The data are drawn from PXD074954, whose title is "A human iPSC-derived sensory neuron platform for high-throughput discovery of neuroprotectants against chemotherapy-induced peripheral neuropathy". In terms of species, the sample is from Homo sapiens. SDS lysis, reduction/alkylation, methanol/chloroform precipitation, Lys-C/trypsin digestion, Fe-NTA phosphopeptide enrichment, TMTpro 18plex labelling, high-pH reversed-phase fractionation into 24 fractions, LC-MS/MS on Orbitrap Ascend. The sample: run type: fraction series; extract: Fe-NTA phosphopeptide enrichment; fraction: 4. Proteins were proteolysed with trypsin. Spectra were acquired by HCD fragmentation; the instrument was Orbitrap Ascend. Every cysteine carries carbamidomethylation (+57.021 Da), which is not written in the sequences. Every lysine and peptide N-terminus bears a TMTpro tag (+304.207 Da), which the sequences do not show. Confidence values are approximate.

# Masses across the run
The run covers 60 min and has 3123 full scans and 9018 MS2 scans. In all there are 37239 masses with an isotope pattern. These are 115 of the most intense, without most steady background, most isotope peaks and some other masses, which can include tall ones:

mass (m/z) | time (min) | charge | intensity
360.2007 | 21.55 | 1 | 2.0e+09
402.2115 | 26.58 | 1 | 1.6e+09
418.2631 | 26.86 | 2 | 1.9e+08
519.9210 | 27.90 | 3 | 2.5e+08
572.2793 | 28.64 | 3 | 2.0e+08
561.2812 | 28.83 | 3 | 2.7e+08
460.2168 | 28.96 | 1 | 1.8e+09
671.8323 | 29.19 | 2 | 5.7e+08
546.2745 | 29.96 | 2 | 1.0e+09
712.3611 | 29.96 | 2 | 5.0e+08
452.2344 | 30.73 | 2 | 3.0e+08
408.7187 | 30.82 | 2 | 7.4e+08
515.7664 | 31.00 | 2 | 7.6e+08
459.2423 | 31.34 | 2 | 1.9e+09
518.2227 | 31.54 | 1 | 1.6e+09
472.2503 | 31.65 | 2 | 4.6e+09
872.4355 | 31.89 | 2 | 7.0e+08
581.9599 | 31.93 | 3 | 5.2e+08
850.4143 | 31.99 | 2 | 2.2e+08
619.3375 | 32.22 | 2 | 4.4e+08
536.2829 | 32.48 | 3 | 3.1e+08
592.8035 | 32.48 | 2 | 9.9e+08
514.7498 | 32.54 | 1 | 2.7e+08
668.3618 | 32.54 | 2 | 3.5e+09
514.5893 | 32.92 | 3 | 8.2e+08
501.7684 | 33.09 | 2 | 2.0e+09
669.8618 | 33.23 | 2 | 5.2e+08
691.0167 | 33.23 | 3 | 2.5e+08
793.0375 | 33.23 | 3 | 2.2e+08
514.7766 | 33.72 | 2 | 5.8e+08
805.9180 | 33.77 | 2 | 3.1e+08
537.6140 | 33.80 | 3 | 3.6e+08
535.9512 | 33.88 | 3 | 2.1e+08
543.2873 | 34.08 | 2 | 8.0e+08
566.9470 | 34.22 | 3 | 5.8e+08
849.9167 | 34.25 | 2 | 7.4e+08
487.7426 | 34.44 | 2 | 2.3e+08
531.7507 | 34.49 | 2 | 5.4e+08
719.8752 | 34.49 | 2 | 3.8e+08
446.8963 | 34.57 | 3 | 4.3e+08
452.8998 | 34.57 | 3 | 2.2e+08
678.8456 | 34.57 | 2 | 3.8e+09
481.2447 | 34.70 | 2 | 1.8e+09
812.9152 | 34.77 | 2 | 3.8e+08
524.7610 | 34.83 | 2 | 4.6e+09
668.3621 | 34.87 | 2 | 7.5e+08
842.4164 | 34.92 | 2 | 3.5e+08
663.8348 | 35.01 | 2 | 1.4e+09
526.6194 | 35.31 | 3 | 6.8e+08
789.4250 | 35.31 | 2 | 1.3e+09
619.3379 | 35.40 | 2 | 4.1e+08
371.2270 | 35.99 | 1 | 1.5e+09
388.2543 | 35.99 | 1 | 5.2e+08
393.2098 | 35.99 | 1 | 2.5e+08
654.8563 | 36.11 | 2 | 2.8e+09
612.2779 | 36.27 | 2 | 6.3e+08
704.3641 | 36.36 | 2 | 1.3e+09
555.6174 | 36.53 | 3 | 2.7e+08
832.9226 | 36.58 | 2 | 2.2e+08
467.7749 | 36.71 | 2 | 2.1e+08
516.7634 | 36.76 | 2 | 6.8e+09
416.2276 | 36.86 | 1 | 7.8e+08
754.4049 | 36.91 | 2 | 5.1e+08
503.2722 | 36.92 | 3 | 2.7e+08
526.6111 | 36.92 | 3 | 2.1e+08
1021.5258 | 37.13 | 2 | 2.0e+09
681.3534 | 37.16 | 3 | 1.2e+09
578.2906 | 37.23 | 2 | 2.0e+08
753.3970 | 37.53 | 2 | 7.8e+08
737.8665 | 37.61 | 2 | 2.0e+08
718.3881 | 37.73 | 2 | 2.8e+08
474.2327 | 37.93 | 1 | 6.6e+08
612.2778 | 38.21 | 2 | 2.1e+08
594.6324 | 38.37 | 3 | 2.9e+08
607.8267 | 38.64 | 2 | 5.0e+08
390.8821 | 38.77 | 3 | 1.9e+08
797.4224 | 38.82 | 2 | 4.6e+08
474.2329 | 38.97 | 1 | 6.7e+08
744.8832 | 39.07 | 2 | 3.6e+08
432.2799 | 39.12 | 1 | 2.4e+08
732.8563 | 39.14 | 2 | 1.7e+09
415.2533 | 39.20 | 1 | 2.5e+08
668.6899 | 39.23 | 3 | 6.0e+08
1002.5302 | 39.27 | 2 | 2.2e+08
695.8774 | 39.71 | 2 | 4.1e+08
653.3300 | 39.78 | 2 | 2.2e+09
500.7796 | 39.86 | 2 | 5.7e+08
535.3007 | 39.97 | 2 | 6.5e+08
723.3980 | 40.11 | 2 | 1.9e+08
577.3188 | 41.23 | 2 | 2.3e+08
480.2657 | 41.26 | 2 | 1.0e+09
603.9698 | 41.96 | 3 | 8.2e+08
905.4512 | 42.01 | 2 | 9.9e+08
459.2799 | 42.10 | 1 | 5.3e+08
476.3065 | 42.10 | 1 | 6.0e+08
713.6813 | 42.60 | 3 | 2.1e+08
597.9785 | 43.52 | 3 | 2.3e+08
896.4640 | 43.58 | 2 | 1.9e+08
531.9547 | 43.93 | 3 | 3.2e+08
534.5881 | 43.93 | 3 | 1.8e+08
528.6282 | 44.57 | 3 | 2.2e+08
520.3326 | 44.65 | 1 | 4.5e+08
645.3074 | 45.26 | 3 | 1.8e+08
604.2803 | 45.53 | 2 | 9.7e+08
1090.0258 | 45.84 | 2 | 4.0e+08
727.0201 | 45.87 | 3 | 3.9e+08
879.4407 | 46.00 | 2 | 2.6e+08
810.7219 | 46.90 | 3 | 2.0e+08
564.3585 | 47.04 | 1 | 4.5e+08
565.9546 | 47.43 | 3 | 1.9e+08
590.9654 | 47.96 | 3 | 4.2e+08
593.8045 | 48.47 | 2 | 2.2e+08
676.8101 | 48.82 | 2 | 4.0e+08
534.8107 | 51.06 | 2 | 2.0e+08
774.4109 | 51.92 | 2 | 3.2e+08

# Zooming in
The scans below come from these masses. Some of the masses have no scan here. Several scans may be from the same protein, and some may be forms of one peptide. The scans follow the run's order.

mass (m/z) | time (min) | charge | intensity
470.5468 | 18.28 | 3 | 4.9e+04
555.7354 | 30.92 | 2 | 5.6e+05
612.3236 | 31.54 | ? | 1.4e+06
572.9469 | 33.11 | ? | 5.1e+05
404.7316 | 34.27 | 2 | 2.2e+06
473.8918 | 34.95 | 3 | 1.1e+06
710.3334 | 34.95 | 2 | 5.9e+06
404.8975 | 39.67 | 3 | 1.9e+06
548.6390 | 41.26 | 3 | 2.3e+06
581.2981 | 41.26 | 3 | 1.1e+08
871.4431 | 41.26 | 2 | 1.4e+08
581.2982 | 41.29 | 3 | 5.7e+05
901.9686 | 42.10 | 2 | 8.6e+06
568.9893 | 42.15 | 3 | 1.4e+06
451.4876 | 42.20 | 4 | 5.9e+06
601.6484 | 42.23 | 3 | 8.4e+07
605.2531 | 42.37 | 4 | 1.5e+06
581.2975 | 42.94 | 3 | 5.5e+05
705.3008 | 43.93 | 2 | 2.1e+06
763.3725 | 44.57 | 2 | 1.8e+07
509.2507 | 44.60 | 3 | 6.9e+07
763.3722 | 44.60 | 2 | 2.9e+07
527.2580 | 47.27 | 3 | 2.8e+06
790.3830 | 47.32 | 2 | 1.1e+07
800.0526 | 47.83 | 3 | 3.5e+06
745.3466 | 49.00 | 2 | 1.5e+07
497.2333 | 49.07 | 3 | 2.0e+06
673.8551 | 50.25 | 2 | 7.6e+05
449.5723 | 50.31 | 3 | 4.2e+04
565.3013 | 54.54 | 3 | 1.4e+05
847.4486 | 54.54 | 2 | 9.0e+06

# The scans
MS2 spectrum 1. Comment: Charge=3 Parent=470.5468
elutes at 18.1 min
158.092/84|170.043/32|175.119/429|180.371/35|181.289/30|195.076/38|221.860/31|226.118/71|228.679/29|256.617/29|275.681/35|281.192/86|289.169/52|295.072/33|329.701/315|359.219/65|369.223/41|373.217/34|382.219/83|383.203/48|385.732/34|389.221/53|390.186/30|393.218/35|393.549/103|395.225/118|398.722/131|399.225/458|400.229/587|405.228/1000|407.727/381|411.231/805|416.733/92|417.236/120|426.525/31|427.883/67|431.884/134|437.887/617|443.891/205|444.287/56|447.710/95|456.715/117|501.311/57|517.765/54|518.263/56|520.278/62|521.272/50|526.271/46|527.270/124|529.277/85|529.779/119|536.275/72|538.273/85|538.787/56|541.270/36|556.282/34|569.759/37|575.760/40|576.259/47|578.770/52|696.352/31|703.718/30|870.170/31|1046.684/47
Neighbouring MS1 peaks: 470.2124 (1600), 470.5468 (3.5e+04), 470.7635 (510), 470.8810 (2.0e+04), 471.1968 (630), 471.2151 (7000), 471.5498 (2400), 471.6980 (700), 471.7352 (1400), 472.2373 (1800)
Peptide: unidentified

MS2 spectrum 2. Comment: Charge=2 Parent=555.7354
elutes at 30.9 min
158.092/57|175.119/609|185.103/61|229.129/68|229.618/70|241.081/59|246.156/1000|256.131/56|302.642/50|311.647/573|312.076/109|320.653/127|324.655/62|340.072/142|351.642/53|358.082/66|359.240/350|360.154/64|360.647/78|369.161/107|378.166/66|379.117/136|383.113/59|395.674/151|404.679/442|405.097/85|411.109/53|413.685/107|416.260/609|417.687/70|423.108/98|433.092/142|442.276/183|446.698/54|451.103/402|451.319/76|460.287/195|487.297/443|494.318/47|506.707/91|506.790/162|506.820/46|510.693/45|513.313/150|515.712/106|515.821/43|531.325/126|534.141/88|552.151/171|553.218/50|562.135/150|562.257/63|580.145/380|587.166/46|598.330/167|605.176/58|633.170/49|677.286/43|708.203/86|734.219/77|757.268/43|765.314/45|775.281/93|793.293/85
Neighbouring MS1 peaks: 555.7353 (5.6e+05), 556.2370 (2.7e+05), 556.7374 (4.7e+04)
Peptide: no peptide assigned

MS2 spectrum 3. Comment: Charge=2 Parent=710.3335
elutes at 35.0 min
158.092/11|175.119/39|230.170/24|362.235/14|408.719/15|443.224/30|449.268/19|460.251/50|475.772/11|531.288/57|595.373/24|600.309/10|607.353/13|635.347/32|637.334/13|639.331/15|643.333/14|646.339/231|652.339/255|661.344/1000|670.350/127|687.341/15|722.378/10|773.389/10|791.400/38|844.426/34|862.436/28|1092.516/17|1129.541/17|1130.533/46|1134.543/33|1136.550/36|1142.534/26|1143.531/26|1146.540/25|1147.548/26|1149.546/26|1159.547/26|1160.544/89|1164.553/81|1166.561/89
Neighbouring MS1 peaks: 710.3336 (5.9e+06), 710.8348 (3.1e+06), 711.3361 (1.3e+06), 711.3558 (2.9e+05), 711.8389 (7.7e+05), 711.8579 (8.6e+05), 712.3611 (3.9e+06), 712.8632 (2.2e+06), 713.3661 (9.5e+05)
Peptide: GSWSS(+79.97)APTSR [secure]
Fragment matches: 158.09: y1-NH3+; 175.12: y1+; 362.24: b1+; 443.22: y4-NH3+; 449.27: b2+; 460.25: y4+; 531.29: y5+; 600.31: y6-H3PO4+; 607.35: a3+; 635.35: b3+; 661.34: p-H3PO4++; 687.34: y7-H3PO4+; 722.38: b4+; 791.40: b5-H3PO4+; 862.44: b6-H3PO4+

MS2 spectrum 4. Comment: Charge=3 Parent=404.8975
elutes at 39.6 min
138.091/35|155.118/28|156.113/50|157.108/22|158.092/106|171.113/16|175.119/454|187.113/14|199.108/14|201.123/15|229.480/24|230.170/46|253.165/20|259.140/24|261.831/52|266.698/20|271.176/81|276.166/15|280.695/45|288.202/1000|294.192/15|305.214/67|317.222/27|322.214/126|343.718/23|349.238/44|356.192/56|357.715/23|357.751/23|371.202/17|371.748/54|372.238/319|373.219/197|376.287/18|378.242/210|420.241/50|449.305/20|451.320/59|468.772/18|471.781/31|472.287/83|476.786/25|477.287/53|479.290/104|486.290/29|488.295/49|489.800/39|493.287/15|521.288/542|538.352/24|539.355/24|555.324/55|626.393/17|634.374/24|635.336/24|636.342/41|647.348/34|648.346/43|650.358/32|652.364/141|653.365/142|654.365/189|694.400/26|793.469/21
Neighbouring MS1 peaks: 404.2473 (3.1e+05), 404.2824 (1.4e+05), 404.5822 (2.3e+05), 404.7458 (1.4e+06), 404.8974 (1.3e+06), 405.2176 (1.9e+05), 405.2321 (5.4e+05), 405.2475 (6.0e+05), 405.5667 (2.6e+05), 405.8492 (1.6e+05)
Peptide: VRT(+79.97)VPTR [favoured]
Fragment matches: 157.11: y1-H2O+; 158.09: y1-NH3+; 175.12: y1+; 187.11: y3++; 259.14: y2-NH3+; 276.17: y2+; 280.70: b2++; 305.21: whole tag; 322.21: b3-H3PO4++; 356.19: y3-NH3+; 371.20: b3++; 371.75: b4-H3PO4++; 372.24: p-H3PO4+++; 373.22: y3+; 376.29: a1+; 472.29: y4+; 555.32: y5-H3PO4+

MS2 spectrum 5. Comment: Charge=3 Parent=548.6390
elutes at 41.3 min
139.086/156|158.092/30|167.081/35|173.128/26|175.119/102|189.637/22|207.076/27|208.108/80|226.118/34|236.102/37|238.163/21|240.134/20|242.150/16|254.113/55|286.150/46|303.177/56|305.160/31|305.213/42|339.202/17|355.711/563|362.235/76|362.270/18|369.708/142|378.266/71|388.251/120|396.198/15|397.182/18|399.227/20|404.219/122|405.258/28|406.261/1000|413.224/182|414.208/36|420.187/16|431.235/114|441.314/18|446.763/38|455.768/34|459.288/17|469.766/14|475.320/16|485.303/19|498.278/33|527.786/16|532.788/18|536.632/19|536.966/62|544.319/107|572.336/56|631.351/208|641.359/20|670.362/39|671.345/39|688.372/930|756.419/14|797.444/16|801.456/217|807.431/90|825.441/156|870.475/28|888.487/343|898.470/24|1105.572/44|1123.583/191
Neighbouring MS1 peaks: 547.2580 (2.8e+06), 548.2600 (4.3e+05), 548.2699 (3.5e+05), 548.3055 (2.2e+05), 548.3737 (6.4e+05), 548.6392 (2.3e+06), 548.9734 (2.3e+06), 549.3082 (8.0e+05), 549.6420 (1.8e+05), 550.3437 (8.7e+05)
Peptide: TPSS(-18.01)PSLGSLQQR [uncertain]; alternatively TPS(-18.01)SPSLGSLQQR [uncertain]
The doubt is over which residue is modified.
Fragment matches, taking the likeliest candidate: 139.09: internal-S(-18.01)P-CO; 158.09: y1-NH3+; 167.08: internal-S(-18.01)P; 175.12: y1+; 236.10: internal-PSS(-18.01)-H2O; 242.15: internal-LQ; 254.11: internal-PSS(-18.01); 286.15: y2-NH3+; 303.18: y2+; 305.21: whole tag; 378.27: a1+; 406.26: b1+; 413.22: y3-H2O+; 414.21: y3-NH3+; 431.24: y3+; 475.32: a2+; 485.30: b2-H2O+; 527.79: y10++; 544.32: y4+; 572.34: b3-H2O+; 631.35: y5+; 641.36: b4-H2O+; 670.36: y6-H2O+; 671.35: y6-NH3+; 688.37: y6+; 756.42: b5+; 801.46: y7+; 825.44: b6-H2O+; 870.48: y8-H2O+; 888.49: y8+; 1123.58: y11-H2O+

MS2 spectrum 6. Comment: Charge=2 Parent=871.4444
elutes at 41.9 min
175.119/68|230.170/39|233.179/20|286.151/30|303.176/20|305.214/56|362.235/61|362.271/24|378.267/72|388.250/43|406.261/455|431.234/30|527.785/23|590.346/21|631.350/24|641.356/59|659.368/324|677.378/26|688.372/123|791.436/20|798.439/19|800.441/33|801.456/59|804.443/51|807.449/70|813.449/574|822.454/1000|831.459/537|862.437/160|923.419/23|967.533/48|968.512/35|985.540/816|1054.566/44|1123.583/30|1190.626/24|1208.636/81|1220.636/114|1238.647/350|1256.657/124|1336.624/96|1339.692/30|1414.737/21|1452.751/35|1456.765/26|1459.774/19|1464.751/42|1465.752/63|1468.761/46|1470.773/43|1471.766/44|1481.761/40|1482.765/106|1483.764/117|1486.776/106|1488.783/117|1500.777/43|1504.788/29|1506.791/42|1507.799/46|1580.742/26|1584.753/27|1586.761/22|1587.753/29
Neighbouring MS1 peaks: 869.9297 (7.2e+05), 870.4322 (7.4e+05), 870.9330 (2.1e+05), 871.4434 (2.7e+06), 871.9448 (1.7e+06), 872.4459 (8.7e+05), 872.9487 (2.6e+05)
Peptide: TPSS(+79.97)PSLGSLQQR [secure]
Fragment matches: 175.12: y1+; 286.15: y2-NH3+; 303.18: y2+; 305.21: whole tag; 378.27: a1+; 406.26: b1+; 431.23: y3+; 527.79: y10-H3PO4++; 590.35: b3+; 631.35: y5+; 659.37: b4-H3PO4+; 688.37: y6+; 801.46: y7+; 822.45: p-H3PO4++; 862.44: p-H2O++; 923.42: b6-H2O+; 967.53: y9-H2O+; 968.51: y9-NH3+; 985.54: y9+; 1054.57: y10-H3PO4+; 1238.65: y12-H3PO4+; 1336.62: y12+

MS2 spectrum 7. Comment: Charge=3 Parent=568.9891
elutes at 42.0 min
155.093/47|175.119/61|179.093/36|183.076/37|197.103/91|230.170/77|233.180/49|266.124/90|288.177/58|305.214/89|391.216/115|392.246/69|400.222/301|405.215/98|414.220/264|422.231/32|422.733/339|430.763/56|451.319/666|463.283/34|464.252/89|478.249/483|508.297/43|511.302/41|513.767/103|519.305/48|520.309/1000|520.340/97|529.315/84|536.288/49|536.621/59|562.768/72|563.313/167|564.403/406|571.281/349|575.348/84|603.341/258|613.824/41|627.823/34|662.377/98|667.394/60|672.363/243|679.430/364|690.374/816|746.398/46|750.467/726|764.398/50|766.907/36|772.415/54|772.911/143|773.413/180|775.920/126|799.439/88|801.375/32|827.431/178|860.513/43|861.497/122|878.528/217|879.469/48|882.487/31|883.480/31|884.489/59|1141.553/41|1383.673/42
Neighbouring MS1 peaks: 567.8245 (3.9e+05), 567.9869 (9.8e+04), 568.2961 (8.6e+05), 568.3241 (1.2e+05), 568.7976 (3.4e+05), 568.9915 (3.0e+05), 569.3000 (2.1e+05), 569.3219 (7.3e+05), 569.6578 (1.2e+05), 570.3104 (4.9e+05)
Peptide: SAS(-18.01)ASHQADIK [favoured]; alternatively SASAS(-18.01)HQADIK [outside chance]
The doubt is over which residue is modified.
Fragment matches, taking the likeliest candidate: 266.12: internal-HQ; 305.21: whole tag; 392.25: b1+; 405.22: b6-H2O++; 414.22: b6++; 430.76: y5-H2O++; 451.32: y1+; 463.28: b2+; 478.25: b7++; 508.30: y6++; 513.77: b8++; 562.77: b9-NH3++; 563.31: p-NH3+++; 564.40: y2+; 571.28: b9++; 575.35: a4+; 603.34: b4+; 627.82: b10++; 662.38: a5+; 672.36: b5-H2O+; 679.43: y3+; 690.37: b5+; 750.47: y4+; 799.44: a6+; 827.43: b6+; 860.51: y5-H2O+; 861.50: y5-NH3+; 878.53: y5+; 1141.55: b9+

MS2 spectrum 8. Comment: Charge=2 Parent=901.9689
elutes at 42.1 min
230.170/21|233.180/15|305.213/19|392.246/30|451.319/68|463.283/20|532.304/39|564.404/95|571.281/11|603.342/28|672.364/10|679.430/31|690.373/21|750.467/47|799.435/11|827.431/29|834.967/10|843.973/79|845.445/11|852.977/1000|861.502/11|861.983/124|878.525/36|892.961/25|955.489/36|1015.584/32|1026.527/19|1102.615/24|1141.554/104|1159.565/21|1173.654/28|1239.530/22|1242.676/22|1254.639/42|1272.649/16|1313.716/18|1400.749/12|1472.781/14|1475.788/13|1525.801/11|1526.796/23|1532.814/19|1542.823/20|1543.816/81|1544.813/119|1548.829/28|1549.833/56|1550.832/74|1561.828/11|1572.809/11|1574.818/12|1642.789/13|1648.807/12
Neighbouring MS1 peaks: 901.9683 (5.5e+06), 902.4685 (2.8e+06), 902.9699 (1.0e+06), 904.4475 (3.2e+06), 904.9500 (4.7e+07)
Peptide: SAS(+79.97)ASHQADIK [secure]
Fragment matches: 305.21: whole tag; 392.25: b1+; 451.32: y1+; 463.28: b2+; 532.30: b3-H3PO4+; 564.40: y2+; 571.28: b9-H3PO4++; 603.34: b4-H3PO4+; 679.43: y3+; 690.37: b5-H3PO4+; 750.47: y4+; 827.43: b6-H3PO4+; 852.98: p-H3PO4++; 861.50: y5-NH3+; 878.53: y5+; 892.96: p-H2O++; 955.49: b7-H3PO4+; 1015.58: y6+; 1026.53: b8-H3PO4+; 1102.62: y7+; 1141.55: b9-H3PO4+; 1173.65: y8+; 1239.53: b9+; 1242.68: y9-H3PO4+; 1254.64: b10-H3PO4+; 1313.72: y10-H3PO4+

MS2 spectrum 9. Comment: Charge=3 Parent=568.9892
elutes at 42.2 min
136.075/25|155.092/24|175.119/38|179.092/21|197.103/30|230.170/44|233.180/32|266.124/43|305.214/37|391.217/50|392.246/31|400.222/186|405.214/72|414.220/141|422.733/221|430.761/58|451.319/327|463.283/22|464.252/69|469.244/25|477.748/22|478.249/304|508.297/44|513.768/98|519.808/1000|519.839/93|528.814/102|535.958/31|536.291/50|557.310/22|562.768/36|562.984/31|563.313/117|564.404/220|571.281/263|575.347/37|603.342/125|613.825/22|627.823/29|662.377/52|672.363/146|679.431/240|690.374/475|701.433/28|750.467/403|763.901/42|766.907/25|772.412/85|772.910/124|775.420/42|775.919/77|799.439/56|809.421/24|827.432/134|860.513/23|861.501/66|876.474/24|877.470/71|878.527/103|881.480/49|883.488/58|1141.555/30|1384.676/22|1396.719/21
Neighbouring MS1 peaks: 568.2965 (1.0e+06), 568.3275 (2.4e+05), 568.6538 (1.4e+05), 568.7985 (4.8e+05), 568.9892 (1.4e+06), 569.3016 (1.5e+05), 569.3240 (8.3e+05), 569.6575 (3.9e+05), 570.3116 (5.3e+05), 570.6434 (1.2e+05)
Compared with scan 8, the neutral mass is about 97.98 Da lighter. Shared peaks include that scan's b1+, b2+, y1+, y2+, y3+, y4+ and y5+. Moved by the same mass: that scan's b9+ to 1141.56.
Peptide: SAS(-18.01)ASHQADIK [favoured]; alternatively SASAS(-18.01)HQADIK [outside chance]
The doubt is over which residue is modified.
Fragment matches, taking the likeliest candidate: 266.12: internal-HQ; 305.21: whole tag; 392.25: b1+; 405.21: b6-H2O++; 414.22: b6++; 430.76: y5-H2O++; 451.32: y1+; 463.28: b2+; 469.24: b7-H2O++; 478.25: b7++; 508.30: y6++; 513.77: b8++; 562.77: b9-NH3++; 562.98: p-H2O+++; 563.31: p-NH3+++; 564.40: y2+; 571.28: b9++; 575.35: a4+; 603.34: b4+; 627.82: b10++; 662.38: a5+; 672.36: b5-H2O+; 679.43: y3+; 690.37: b5+; 750.47: y4+; 799.44: a6+; 809.42: b6-H2O+; 827.43: b6+; 860.51: y5-H2O+; 861.50: y5-NH3+; 878.53: y5+; 1141.56: b9+

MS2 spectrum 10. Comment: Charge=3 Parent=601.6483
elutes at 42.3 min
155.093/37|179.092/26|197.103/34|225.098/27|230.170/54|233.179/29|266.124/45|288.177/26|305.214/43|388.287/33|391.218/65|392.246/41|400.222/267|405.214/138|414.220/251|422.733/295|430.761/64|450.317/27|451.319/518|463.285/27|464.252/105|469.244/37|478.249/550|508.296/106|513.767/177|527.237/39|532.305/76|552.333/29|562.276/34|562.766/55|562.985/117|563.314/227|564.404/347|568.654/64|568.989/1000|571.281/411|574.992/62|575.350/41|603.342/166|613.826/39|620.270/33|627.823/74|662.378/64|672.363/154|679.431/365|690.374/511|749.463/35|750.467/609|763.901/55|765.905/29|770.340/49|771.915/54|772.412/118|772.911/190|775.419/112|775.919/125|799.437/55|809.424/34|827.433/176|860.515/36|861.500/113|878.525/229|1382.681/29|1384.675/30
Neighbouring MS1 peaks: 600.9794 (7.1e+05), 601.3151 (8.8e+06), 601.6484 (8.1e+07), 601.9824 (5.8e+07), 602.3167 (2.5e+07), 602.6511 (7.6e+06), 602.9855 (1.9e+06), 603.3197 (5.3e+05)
The same neutral mass as scan 8, at another charge and at about the same time. The peaks in common include that scan's b1+, b2+, y1+, y2+, y3+, y4+ and y5+.
Peptide: SAS(+79.97)ASHQADIK [secure]
Fragment matches: 197.10: internal-SH-CO; 225.10: internal-SH; 266.12: internal-HQ; 305.21: whole tag; 392.25: b1+; 414.22: b6-H3PO4++; 430.76: y5-H2O++; 451.32: y1+; 463.29: b2+; 478.25: b7-H3PO4++; 508.30: y6++; 513.77: b8-H3PO4++; 527.24: b7++; 532.31: b3-H3PO4+; 564.40: y2+; 568.99: p-H3PO4+++; 571.28: b9-H3PO4++; 603.34: b4-H3PO4+; 620.27: b9++; 627.82: b10-H3PO4++; 679.43: y3+; 690.37: b5-H3PO4+; 750.47: y4+; 770.34: b5-H2O+; 827.43: b6-H3PO4+; 860.52: y5-H2O+; 861.50: y5-NH3+; 878.53: y5+

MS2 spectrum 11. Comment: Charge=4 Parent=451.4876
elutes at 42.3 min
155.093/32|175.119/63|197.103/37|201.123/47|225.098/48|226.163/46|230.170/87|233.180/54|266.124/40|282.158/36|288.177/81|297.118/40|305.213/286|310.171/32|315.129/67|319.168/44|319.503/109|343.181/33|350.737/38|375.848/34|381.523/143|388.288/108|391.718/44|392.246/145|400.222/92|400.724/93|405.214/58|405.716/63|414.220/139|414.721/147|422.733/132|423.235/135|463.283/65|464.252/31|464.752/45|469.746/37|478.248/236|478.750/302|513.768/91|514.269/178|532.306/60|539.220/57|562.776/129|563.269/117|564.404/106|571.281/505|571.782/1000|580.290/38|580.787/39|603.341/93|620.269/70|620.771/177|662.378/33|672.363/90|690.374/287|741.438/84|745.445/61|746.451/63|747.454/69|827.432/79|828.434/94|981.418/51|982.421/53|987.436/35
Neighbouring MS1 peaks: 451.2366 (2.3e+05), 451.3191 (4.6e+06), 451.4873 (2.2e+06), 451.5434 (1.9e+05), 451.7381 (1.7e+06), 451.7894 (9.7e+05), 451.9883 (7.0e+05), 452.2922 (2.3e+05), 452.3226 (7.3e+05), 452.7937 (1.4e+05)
The same neutral mass as scan 10, at another charge and at about the same time. Recurring here: that scan's b1+, b2+, b9++ and y2+.
Peptide: SAS(+79.97)ASHQADIK [favoured]; alternatively SASAS(+79.97)HQADIK [outside chance]
The doubt is over which residue is modified.
Fragment matches, taking the likeliest candidate: 226.16: y1++; 305.21: whole tag; 315.13: internal-QAD; 392.25: b1+; 414.22: b6-H3PO4++; 414.72: b6-H3PO4++ M+1; 463.28: b2+; 478.25: b7-H3PO4++; 513.77: b8-H3PO4++; 532.31: b3-H3PO4+; 564.40: y2+; 571.28: b9-H3PO4++; 603.34: b4-H3PO4+; 620.27: b9++; 690.37: b5-H3PO4+; 827.43: b6-H3PO4+

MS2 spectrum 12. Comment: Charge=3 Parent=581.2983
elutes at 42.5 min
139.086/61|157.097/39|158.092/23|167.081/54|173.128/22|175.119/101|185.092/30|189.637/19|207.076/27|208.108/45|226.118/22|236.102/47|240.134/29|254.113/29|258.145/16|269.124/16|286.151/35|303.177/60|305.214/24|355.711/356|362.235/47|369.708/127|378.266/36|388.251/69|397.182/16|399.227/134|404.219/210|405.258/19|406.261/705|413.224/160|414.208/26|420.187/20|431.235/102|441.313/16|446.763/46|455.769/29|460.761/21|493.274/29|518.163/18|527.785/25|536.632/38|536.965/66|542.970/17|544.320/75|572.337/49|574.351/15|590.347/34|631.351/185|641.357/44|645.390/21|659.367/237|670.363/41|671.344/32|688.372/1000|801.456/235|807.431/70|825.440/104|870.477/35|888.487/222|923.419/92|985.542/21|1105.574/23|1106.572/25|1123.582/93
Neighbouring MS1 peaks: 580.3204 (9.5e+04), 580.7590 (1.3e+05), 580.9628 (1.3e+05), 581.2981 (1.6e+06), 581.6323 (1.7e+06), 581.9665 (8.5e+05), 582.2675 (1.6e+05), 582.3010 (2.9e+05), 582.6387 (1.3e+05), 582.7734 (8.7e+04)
The same neutral mass as scan 6, in a different charge state. Shared peaks include that scan's b3+, y1+, y2+, y3+, y5+, y6+, y7+ and y9+.
Peptide: TPSS(+79.97)PSLGSLQQR [secure]
Fragment matches: 157.10: internal-PS-CO; 158.09: y1-NH3+; 167.08: internal-PS-H2O; 175.12: y1+; 185.09: internal-PS; 240.13: internal-SLG-H2O; 258.15: internal-SLG; 286.15: y2-NH3+; 303.18: y2+; 305.21: whole tag; 378.27: a1+; 406.26: b1+; 413.22: y3-H2O+; 414.21: y3-NH3+; 431.24: y3+; 493.27: y9++; 527.79: y10-H3PO4++; 544.32: y4+; 572.34: b3-H2O+; 590.35: b3+; 631.35: y5+; 659.37: b4-H3PO4+; 670.36: y6-H2O+; 671.34: y6-NH3+; 688.37: y6+; 801.46: y7+; 870.48: y8-H2O+; 888.49: y8+; 923.42: b6-H2O+; 985.54: y9+

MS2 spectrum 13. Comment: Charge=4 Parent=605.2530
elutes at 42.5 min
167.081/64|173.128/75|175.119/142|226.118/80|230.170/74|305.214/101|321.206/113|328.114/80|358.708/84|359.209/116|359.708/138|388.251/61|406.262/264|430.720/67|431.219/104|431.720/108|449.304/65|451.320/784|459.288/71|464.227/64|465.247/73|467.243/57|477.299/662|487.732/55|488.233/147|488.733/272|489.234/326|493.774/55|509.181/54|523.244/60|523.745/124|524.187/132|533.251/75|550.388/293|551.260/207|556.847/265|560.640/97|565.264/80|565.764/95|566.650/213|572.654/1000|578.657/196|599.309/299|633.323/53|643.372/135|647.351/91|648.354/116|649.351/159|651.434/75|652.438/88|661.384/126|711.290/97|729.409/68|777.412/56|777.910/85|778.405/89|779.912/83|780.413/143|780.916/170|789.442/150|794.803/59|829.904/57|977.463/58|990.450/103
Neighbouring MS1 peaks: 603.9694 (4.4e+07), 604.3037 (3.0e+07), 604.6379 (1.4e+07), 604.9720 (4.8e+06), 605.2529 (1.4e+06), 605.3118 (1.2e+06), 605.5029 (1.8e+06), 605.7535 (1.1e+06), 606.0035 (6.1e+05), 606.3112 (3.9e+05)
Peptide: no reliable match

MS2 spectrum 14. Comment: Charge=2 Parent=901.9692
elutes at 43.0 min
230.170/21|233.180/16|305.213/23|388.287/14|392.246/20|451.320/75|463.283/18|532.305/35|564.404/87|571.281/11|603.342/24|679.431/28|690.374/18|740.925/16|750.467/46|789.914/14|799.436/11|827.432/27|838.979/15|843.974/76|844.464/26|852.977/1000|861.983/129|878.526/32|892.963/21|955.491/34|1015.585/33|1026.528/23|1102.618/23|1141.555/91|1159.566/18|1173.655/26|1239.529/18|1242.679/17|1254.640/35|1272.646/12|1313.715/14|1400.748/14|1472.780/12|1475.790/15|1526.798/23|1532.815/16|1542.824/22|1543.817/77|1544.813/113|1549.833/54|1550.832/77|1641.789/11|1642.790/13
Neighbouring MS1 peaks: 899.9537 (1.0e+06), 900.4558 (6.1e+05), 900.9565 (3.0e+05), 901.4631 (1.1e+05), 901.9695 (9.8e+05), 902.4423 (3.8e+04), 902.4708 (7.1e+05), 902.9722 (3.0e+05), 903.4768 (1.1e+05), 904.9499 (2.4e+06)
The same precursor as scan 8. Recurring here: scan 8's y1+, y2+, y3+, y4+, y5+, y6+, y7+ and y8+.
Peptide: SAS(+79.97)ASHQADIK [secure]
Fragment matches: 305.21: whole tag; 392.25: b1+; 451.32: y1+; 463.28: b2+; 532.31: b3-H3PO4+; 564.40: y2+; 571.28: b9-H3PO4++; 603.34: b4-H3PO4+; 679.43: y3+; 690.37: b5-H3PO4+; 750.47: y4+; 827.43: b6-H3PO4+; 852.98: p-H3PO4++; 878.53: y5+; 892.96: p-H2O++; 955.49: b7-H3PO4+; 1015.59: y6+; 1026.53: b8-H3PO4+; 1102.62: y7+; 1141.56: b9-H3PO4+; 1173.66: y8+; 1239.53: b9+; 1242.68: y9-H3PO4+; 1254.64: b10-H3PO4+; 1313.72: y10-H3PO4+

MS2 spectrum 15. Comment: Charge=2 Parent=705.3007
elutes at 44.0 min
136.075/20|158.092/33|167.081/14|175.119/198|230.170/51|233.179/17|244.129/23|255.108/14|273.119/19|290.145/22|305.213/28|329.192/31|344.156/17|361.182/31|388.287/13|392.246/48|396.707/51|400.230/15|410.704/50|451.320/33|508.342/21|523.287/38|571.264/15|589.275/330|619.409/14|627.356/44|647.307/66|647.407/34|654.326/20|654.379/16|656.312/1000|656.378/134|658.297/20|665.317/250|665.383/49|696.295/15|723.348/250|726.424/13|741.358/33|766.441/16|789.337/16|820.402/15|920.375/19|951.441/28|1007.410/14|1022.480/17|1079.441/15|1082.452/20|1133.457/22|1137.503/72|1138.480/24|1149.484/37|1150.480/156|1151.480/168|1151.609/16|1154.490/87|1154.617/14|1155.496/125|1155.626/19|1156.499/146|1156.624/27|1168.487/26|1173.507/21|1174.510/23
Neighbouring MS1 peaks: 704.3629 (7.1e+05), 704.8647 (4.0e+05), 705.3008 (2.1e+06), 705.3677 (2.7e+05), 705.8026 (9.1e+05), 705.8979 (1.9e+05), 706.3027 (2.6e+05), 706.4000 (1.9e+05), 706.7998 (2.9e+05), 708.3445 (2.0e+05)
Peptide: SMMS(+79.97)PMADR [secure]
Fragment matches: 158.09: y1-NH3+; 175.12: y1+; 273.12: y2-NH3+; 290.15: y2+; 305.21: whole tag; 344.16: y3-NH3+; 361.18: y3+; 392.25: b1+; 523.29: b2+; 571.26: y5-H2O+; 589.28: y5+; 654.33: b3+; 656.31: p-H3PO4++; 658.30: y6-H3PO4+; 696.30: p-H2O++; 723.35: b4-H3PO4+; 789.34: y7-H3PO4+; 820.40: b5-H3PO4+; 920.38: y8-H3PO4+; 951.44: b6-H3PO4+; 1022.48: b7-H3PO4+; 1137.50: b8-H3PO4+

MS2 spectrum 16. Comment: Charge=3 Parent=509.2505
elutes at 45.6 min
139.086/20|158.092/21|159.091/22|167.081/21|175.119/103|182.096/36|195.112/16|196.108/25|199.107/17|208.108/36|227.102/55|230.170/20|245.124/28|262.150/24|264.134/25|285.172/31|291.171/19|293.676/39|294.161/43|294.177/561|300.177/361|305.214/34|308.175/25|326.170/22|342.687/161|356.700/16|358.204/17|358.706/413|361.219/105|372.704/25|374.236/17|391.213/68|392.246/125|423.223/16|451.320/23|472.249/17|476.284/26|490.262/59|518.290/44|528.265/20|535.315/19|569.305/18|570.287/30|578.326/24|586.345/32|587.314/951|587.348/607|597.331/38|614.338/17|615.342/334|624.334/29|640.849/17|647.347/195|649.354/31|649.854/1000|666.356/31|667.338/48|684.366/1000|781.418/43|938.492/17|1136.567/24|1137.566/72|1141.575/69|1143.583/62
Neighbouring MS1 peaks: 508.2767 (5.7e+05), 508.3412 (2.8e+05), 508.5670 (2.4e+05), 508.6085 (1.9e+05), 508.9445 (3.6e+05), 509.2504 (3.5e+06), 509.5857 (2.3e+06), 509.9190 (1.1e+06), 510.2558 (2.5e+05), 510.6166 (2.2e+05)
Peptide: SWS(+79.97)PPPEVSR [secure]
Fragment matches: 158.09: y1-NH3+; 159.09: Imm-W; 175.12: y1+; 195.11: internal-PP; 199.11: internal-PE-CO; 227.10: internal-PE; 245.12: y2-NH3+; 262.15: y2+; 294.16: y5++; 305.21: whole tag; 326.17: internal-PEV; 342.69: y6++; 361.22: y3+; 391.21: y7++; 392.25: b1+; 423.22: internal-PPEV; 472.25: y4-H2O+; 490.26: y4+; 569.31: y5-H2O+; 570.29: y5-NH3+; 578.33: b2+; 587.31: y5+; 647.35: b3-H3PO4+; 666.36: y6-H2O+; 667.34: y6-NH3+; 684.37: y6+; 781.42: y7+

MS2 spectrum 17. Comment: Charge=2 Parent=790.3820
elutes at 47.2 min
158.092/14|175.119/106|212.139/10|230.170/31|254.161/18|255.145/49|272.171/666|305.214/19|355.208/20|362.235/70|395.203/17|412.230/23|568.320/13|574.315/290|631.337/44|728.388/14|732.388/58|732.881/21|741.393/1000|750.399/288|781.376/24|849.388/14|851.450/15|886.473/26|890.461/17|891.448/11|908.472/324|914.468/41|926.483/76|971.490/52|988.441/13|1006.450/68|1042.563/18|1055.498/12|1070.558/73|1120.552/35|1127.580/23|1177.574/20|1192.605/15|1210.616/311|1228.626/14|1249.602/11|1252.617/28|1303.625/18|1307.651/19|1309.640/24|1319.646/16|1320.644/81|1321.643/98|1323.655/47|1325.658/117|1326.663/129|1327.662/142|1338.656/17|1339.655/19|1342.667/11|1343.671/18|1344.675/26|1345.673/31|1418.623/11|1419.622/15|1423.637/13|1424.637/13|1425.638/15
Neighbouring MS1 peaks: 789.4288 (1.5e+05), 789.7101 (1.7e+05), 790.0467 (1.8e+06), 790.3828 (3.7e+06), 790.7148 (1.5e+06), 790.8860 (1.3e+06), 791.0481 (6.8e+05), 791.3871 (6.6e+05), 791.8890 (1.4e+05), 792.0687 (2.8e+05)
Peptide: GPDGPWGVGT(+79.97)PR [secure]
Fragment matches: 158.09: y1-NH3+; 175.12: y1+; 254.16: y2-H2O+; 255.15: y2-NH3+; 272.17: y2+; 305.21: whole tag; 355.21: y3-H3PO4+; 362.24: b1+; 412.23: y4-H3PO4+; 568.32: y6-H3PO4+; 574.32: b3+; 631.34: b4+; 728.39: b5+; 741.39: p-H3PO4++; 781.38: p-H2O++; 851.45: y8-H3PO4+; 886.47: a6+; 908.47: y9-H3PO4+; 914.47: b6+; 971.49: b7+; 988.44: y9-H2O+; 1006.45: y9+; 1042.56: a8+; 1070.56: b8+; 1120.55: y11-H3PO4+; 1127.58: b9+; 1210.62: b10-H3PO4+

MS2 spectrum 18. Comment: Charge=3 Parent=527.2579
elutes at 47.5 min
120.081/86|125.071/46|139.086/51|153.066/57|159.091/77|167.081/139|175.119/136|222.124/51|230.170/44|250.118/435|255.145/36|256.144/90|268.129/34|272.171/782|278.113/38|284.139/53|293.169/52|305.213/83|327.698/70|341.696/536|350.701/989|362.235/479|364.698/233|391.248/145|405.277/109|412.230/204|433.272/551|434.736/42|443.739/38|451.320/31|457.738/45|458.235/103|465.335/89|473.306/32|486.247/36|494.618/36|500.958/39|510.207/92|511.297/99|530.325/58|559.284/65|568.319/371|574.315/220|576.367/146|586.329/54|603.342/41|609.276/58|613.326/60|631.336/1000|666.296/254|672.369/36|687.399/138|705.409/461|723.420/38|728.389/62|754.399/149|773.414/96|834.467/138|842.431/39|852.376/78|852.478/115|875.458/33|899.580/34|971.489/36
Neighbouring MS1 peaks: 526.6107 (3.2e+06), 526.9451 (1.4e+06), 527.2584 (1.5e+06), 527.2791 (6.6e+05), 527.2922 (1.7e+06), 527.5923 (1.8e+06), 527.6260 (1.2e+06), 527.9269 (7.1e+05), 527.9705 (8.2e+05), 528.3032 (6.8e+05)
The same neutral mass as scan 17, at another charge and at about the same time. Recurring here: scan 17's b1+, b3+, b4+, b5+, b7+, y1+ and y2+.
Peptide: GPDGPWGVGT(+79.97)PR [secure]
Fragment matches: 159.09: Imm-W; 175.12: y1+; 255.15: y2-NH3+; 256.14: internal-PW-CO; 272.17: y2+; 284.14: internal-PW; 305.21: whole tag; 362.24: b1+; 412.23: y4-H3PO4+; 510.21: y4+; 511.30: y5-H3PO4+; 568.32: y6-H3PO4+; 574.32: b3+; 603.34: a4+; 609.28: y5+; 613.33: b4-H2O+; 631.34: b4+; 666.30: y6+; 728.39: b5+; 754.40: y7-H3PO4+; 852.38: y7+; 971.49: b7+

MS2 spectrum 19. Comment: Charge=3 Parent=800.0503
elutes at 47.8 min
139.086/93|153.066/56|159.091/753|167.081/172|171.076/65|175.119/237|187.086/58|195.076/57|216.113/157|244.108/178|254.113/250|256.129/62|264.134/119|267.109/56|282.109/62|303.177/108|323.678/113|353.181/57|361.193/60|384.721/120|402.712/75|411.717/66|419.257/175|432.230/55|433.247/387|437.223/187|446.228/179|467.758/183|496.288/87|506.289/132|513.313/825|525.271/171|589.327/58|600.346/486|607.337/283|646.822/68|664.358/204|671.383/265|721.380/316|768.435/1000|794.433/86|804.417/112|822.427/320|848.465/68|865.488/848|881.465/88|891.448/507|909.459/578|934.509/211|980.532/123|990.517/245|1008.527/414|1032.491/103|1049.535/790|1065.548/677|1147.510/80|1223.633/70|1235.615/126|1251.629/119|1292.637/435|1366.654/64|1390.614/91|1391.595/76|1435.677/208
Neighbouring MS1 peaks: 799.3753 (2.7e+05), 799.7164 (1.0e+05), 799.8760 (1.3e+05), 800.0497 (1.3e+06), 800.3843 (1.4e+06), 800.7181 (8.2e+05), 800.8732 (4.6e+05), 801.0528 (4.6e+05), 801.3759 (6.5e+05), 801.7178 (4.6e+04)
Peptide: NSTGGTSVGWDS(+79.97)PPASPLQR [secure]
Fragment matches: 159.09: Imm-W; 175.12: y1+; 216.11: internal-GW-CO; 244.11: internal-GW; 256.13: internal-PAS; 303.18: y2+; 353.18: internal-PPAS; 384.72: y7++; 419.26: b1+; 433.25: y8++; 467.76: y9-H3PO4++; 496.29: y4-NH3+; 506.29: b2+; 513.31: y4+; 525.27: y10-H3PO4++; 589.33: b3-H2O+; 600.35: y5+; 607.34: b3+; 646.82: y12-H3PO4++; 664.36: b4+; 671.38: y6+; 721.38: b5+; 768.44: y7+; 794.43: a6+; 804.42: b6-H2O+; 822.43: b6+; 848.47: y8-NH3+; 865.49: y8+; 881.47: a7+; 891.45: b7-H2O+; 909.46: b7+; 934.51: y9-H3PO4+; 980.53: a8+; 990.52: b8-H2O+; 1008.53: b8+; 1032.49: y9+; 1049.54: y10-H3PO4+; 1065.55: b9+; 1147.51: y10+; 1223.63: a10+; 1235.62: y11-H3PO4+; 1251.63: b10+; 1292.64: y12-H3PO4+; 1366.65: b11+; 1390.61: y12+; 1435.68: b12-H3PO4+

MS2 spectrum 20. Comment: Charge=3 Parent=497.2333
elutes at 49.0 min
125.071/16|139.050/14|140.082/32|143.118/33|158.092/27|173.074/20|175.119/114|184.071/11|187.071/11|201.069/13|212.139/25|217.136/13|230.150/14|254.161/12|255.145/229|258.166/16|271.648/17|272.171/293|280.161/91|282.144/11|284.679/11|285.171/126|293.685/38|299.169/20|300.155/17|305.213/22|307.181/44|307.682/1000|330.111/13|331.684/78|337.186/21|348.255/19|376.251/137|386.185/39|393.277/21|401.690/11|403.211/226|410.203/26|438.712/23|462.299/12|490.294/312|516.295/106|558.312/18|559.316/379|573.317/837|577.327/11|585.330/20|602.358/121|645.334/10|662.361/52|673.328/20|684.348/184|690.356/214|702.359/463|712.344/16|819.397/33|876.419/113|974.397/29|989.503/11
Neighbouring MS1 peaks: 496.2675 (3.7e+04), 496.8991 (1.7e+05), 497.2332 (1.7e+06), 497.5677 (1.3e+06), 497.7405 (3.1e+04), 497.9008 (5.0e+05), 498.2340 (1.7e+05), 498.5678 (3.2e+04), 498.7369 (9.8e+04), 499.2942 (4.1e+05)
Peptide: ANS(+79.97)MEGLMPR [secure]
Fragment matches: 158.09: y1-NH3+; 175.12: y1+; 187.07: internal-EG; 254.16: y2-H2O+; 255.15: y2-NH3+; 272.17: y2+; 282.14: internal-EGL-H2O; 300.16: internal-EGL; 305.21: whole tag; 348.26: a1+; 376.25: b1+; 386.19: y3-NH3+; 403.21: y3+; 462.30: a2+; 490.29: b2+; 516.30: y4+; 559.32: b3-H3PO4+; 573.32: y5+; 684.35: y6-H2O+; 690.36: b4-H3PO4+; 702.36: y6+; 819.40: b5-H3PO4+; 876.42: b6-H3PO4+; 974.40: b6+; 989.50: b7-H3PO4+

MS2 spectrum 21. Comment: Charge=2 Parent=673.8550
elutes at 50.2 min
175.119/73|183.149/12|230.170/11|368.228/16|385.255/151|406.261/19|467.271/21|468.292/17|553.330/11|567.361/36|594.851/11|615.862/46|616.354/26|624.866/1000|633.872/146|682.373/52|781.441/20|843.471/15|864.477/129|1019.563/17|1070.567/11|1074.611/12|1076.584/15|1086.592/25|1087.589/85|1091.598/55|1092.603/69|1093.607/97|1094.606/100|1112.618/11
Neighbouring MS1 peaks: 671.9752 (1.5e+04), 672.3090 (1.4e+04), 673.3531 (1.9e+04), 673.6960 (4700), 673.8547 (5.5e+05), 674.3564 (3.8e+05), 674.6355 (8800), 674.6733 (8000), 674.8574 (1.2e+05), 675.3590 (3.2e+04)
Peptide: TFEVT(+79.97)PIR [secure]
Fragment matches: 175.12: y1+; 368.23: y3-NH3+; 385.26: y3+; 406.26: b1+; 468.29: y4-H3PO4+; 553.33: b2+; 567.36: y5-H3PO4+; 624.87: p-H3PO4++; 682.37: b3+; 781.44: b4+; 843.47: y7-H3PO4+; 864.48: b5-H3PO4+; 1074.61: b7-H3PO4+

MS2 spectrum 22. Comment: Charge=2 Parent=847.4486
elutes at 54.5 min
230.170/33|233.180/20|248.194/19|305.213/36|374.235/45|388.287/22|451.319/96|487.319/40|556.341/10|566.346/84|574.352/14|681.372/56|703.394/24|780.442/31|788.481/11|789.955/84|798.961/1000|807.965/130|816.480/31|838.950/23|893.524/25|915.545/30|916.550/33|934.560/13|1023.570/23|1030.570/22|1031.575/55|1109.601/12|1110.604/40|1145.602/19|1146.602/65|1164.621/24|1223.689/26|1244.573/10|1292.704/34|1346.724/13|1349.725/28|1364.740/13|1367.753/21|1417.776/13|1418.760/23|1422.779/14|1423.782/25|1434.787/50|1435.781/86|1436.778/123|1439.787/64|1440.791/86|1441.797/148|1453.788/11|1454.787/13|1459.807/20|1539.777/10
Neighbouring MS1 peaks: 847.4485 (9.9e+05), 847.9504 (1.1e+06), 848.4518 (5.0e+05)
Peptide: S(+79.97)LSELVDDK [secure]
Fragment matches: 305.21: whole tag; 451.32: y1+; 487.32: b2-H3PO4+; 566.35: y2+; 574.35: b3-H3PO4+; 681.37: y3+; 703.39: b4-H3PO4+; 780.44: y4+; 816.48: b5-H3PO4+; 893.52: y5+; 915.55: b6-H3PO4+; 916.55: b6-H3PO4+ M+1; 1030.57: b7-H3PO4+; 1109.60: y7+; 1145.60: b8-H3PO4+

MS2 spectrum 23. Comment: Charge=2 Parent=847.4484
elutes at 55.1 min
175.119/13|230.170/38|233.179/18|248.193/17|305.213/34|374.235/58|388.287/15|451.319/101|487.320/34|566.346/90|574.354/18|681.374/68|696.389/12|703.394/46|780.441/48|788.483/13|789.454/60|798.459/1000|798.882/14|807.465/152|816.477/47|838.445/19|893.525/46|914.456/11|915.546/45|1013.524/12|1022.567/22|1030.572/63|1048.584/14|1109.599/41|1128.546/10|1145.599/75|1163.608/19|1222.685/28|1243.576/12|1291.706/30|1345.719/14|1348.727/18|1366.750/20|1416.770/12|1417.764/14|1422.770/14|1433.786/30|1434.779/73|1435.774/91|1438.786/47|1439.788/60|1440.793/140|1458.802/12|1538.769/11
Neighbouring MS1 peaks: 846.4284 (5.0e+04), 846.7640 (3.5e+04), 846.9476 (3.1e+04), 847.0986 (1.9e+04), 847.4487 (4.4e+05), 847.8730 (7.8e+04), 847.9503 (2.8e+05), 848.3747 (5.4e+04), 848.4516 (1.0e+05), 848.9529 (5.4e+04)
The same precursor as scan 22. The peaks in common include scan 22's y1+, y2+, y3+, y4+, y5+ and y7+.
Peptide: S(+79.97)LSELVDDK [secure]
Fragment matches: 305.21: whole tag; 451.32: y1+; 487.32: b2-H3PO4+; 566.35: y2+; 574.35: b3-H3PO4+; 681.37: y3+; 703.39: b4-H3PO4+; 780.44: y4+; 798.46: p-H3PO4++; 816.48: b5-H3PO4+; 838.45: p-H2O++; 893.53: y5+; 914.46: b5+; 915.55: b6-H3PO4+; 1013.52: b6+; 1022.57: y6+; 1030.57: b7-H3PO4+; 1109.60: y7+; 1128.55: b7+; 1145.60: b8-H3PO4+; 1222.69: y8+; 1243.58: b8+

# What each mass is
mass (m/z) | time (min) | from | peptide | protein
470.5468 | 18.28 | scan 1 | unlabelled | -
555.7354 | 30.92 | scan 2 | unlabelled | -
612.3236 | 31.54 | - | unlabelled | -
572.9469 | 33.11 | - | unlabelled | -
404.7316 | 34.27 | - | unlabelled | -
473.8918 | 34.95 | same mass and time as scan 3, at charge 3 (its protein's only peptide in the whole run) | GSWSS(+79.97)APTSR | PLEKHG2 (rests on one peptide)
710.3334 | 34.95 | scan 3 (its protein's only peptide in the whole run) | GSWSS(+79.97)APTSR | PLEKHG2 (rests on one peptide)
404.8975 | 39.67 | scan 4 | VRT(+79.97)VPTR (uncertain) | ARHGEF40, if the peptide is right
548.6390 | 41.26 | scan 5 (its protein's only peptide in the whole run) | TPSS(-18.01)PSLGSLQQR (site uncertain) | CLIP3 (rests on one peptide)
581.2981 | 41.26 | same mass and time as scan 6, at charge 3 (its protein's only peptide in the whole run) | TPSS(+79.97)PSLGSLQQR | CLIP3 (rests on one peptide)
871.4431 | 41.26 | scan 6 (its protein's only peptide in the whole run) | TPSS(+79.97)PSLGSLQQR | CLIP3 (rests on one peptide)
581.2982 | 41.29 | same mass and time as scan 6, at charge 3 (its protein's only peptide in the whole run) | TPSS(+79.97)PSLGSLQQR | CLIP3 (rests on one peptide)
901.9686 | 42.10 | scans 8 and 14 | SAS(+79.97)ASHQADIK | LBR
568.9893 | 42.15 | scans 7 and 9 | SAS(-18.01)ASHQADIK (site uncertain) | LBR
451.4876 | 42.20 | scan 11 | SAS(+79.97)ASHQADIK (site uncertain) | LBR
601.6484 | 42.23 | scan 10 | SAS(+79.97)ASHQADIK | LBR
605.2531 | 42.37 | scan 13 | unlabelled | -
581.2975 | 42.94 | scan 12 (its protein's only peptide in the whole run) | TPSS(+79.97)PSLGSLQQR | CLIP3 (rests on one peptide)
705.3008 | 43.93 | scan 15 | SMMS(+79.97)PMADR | SON
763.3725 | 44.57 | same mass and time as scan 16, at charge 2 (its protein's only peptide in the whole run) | SWS(+79.97)PPPEVSR | ACSS2 (rests on one peptide)
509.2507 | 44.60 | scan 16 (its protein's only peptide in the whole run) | SWS(+79.97)PPPEVSR | ACSS2 (rests on one peptide)
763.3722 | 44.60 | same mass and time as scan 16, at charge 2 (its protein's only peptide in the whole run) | SWS(+79.97)PPPEVSR | ACSS2 (rests on one peptide)
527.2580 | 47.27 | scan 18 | GPDGPWGVGT(+79.97)PR | ARHGEF40
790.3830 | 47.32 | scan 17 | GPDGPWGVGT(+79.97)PR | ARHGEF40
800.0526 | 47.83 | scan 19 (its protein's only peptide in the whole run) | NSTGGTSVGWDS(+79.97)PPASPLQR | SNTA1 (rests on one peptide)
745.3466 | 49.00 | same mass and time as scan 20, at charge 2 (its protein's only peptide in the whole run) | ANS(+79.97)MEGLMPR | ADCY6 (rests on one peptide)
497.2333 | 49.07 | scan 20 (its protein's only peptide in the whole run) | ANS(+79.97)MEGLMPR | ADCY6 (rests on one peptide)
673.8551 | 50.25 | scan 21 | TFEVT(+79.97)PIR | LBR
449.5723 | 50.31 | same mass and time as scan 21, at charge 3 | TFEVT(+79.97)PIR | LBR
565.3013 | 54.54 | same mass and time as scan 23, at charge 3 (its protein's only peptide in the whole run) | S(+79.97)LSELVDDK | PSD2 (rests on one peptide)
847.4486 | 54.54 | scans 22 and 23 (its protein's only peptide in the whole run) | S(+79.97)LSELVDDK | PSD2 (rests on one peptide)

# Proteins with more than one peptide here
- Scans 7, 8, 9, 10, 11, 14 and 21: 2 peptides of Delta(14)-sterol reductase LBR (LBR, Q14739). These scans cover residues 97-107 and 196-203 of its 615 residues.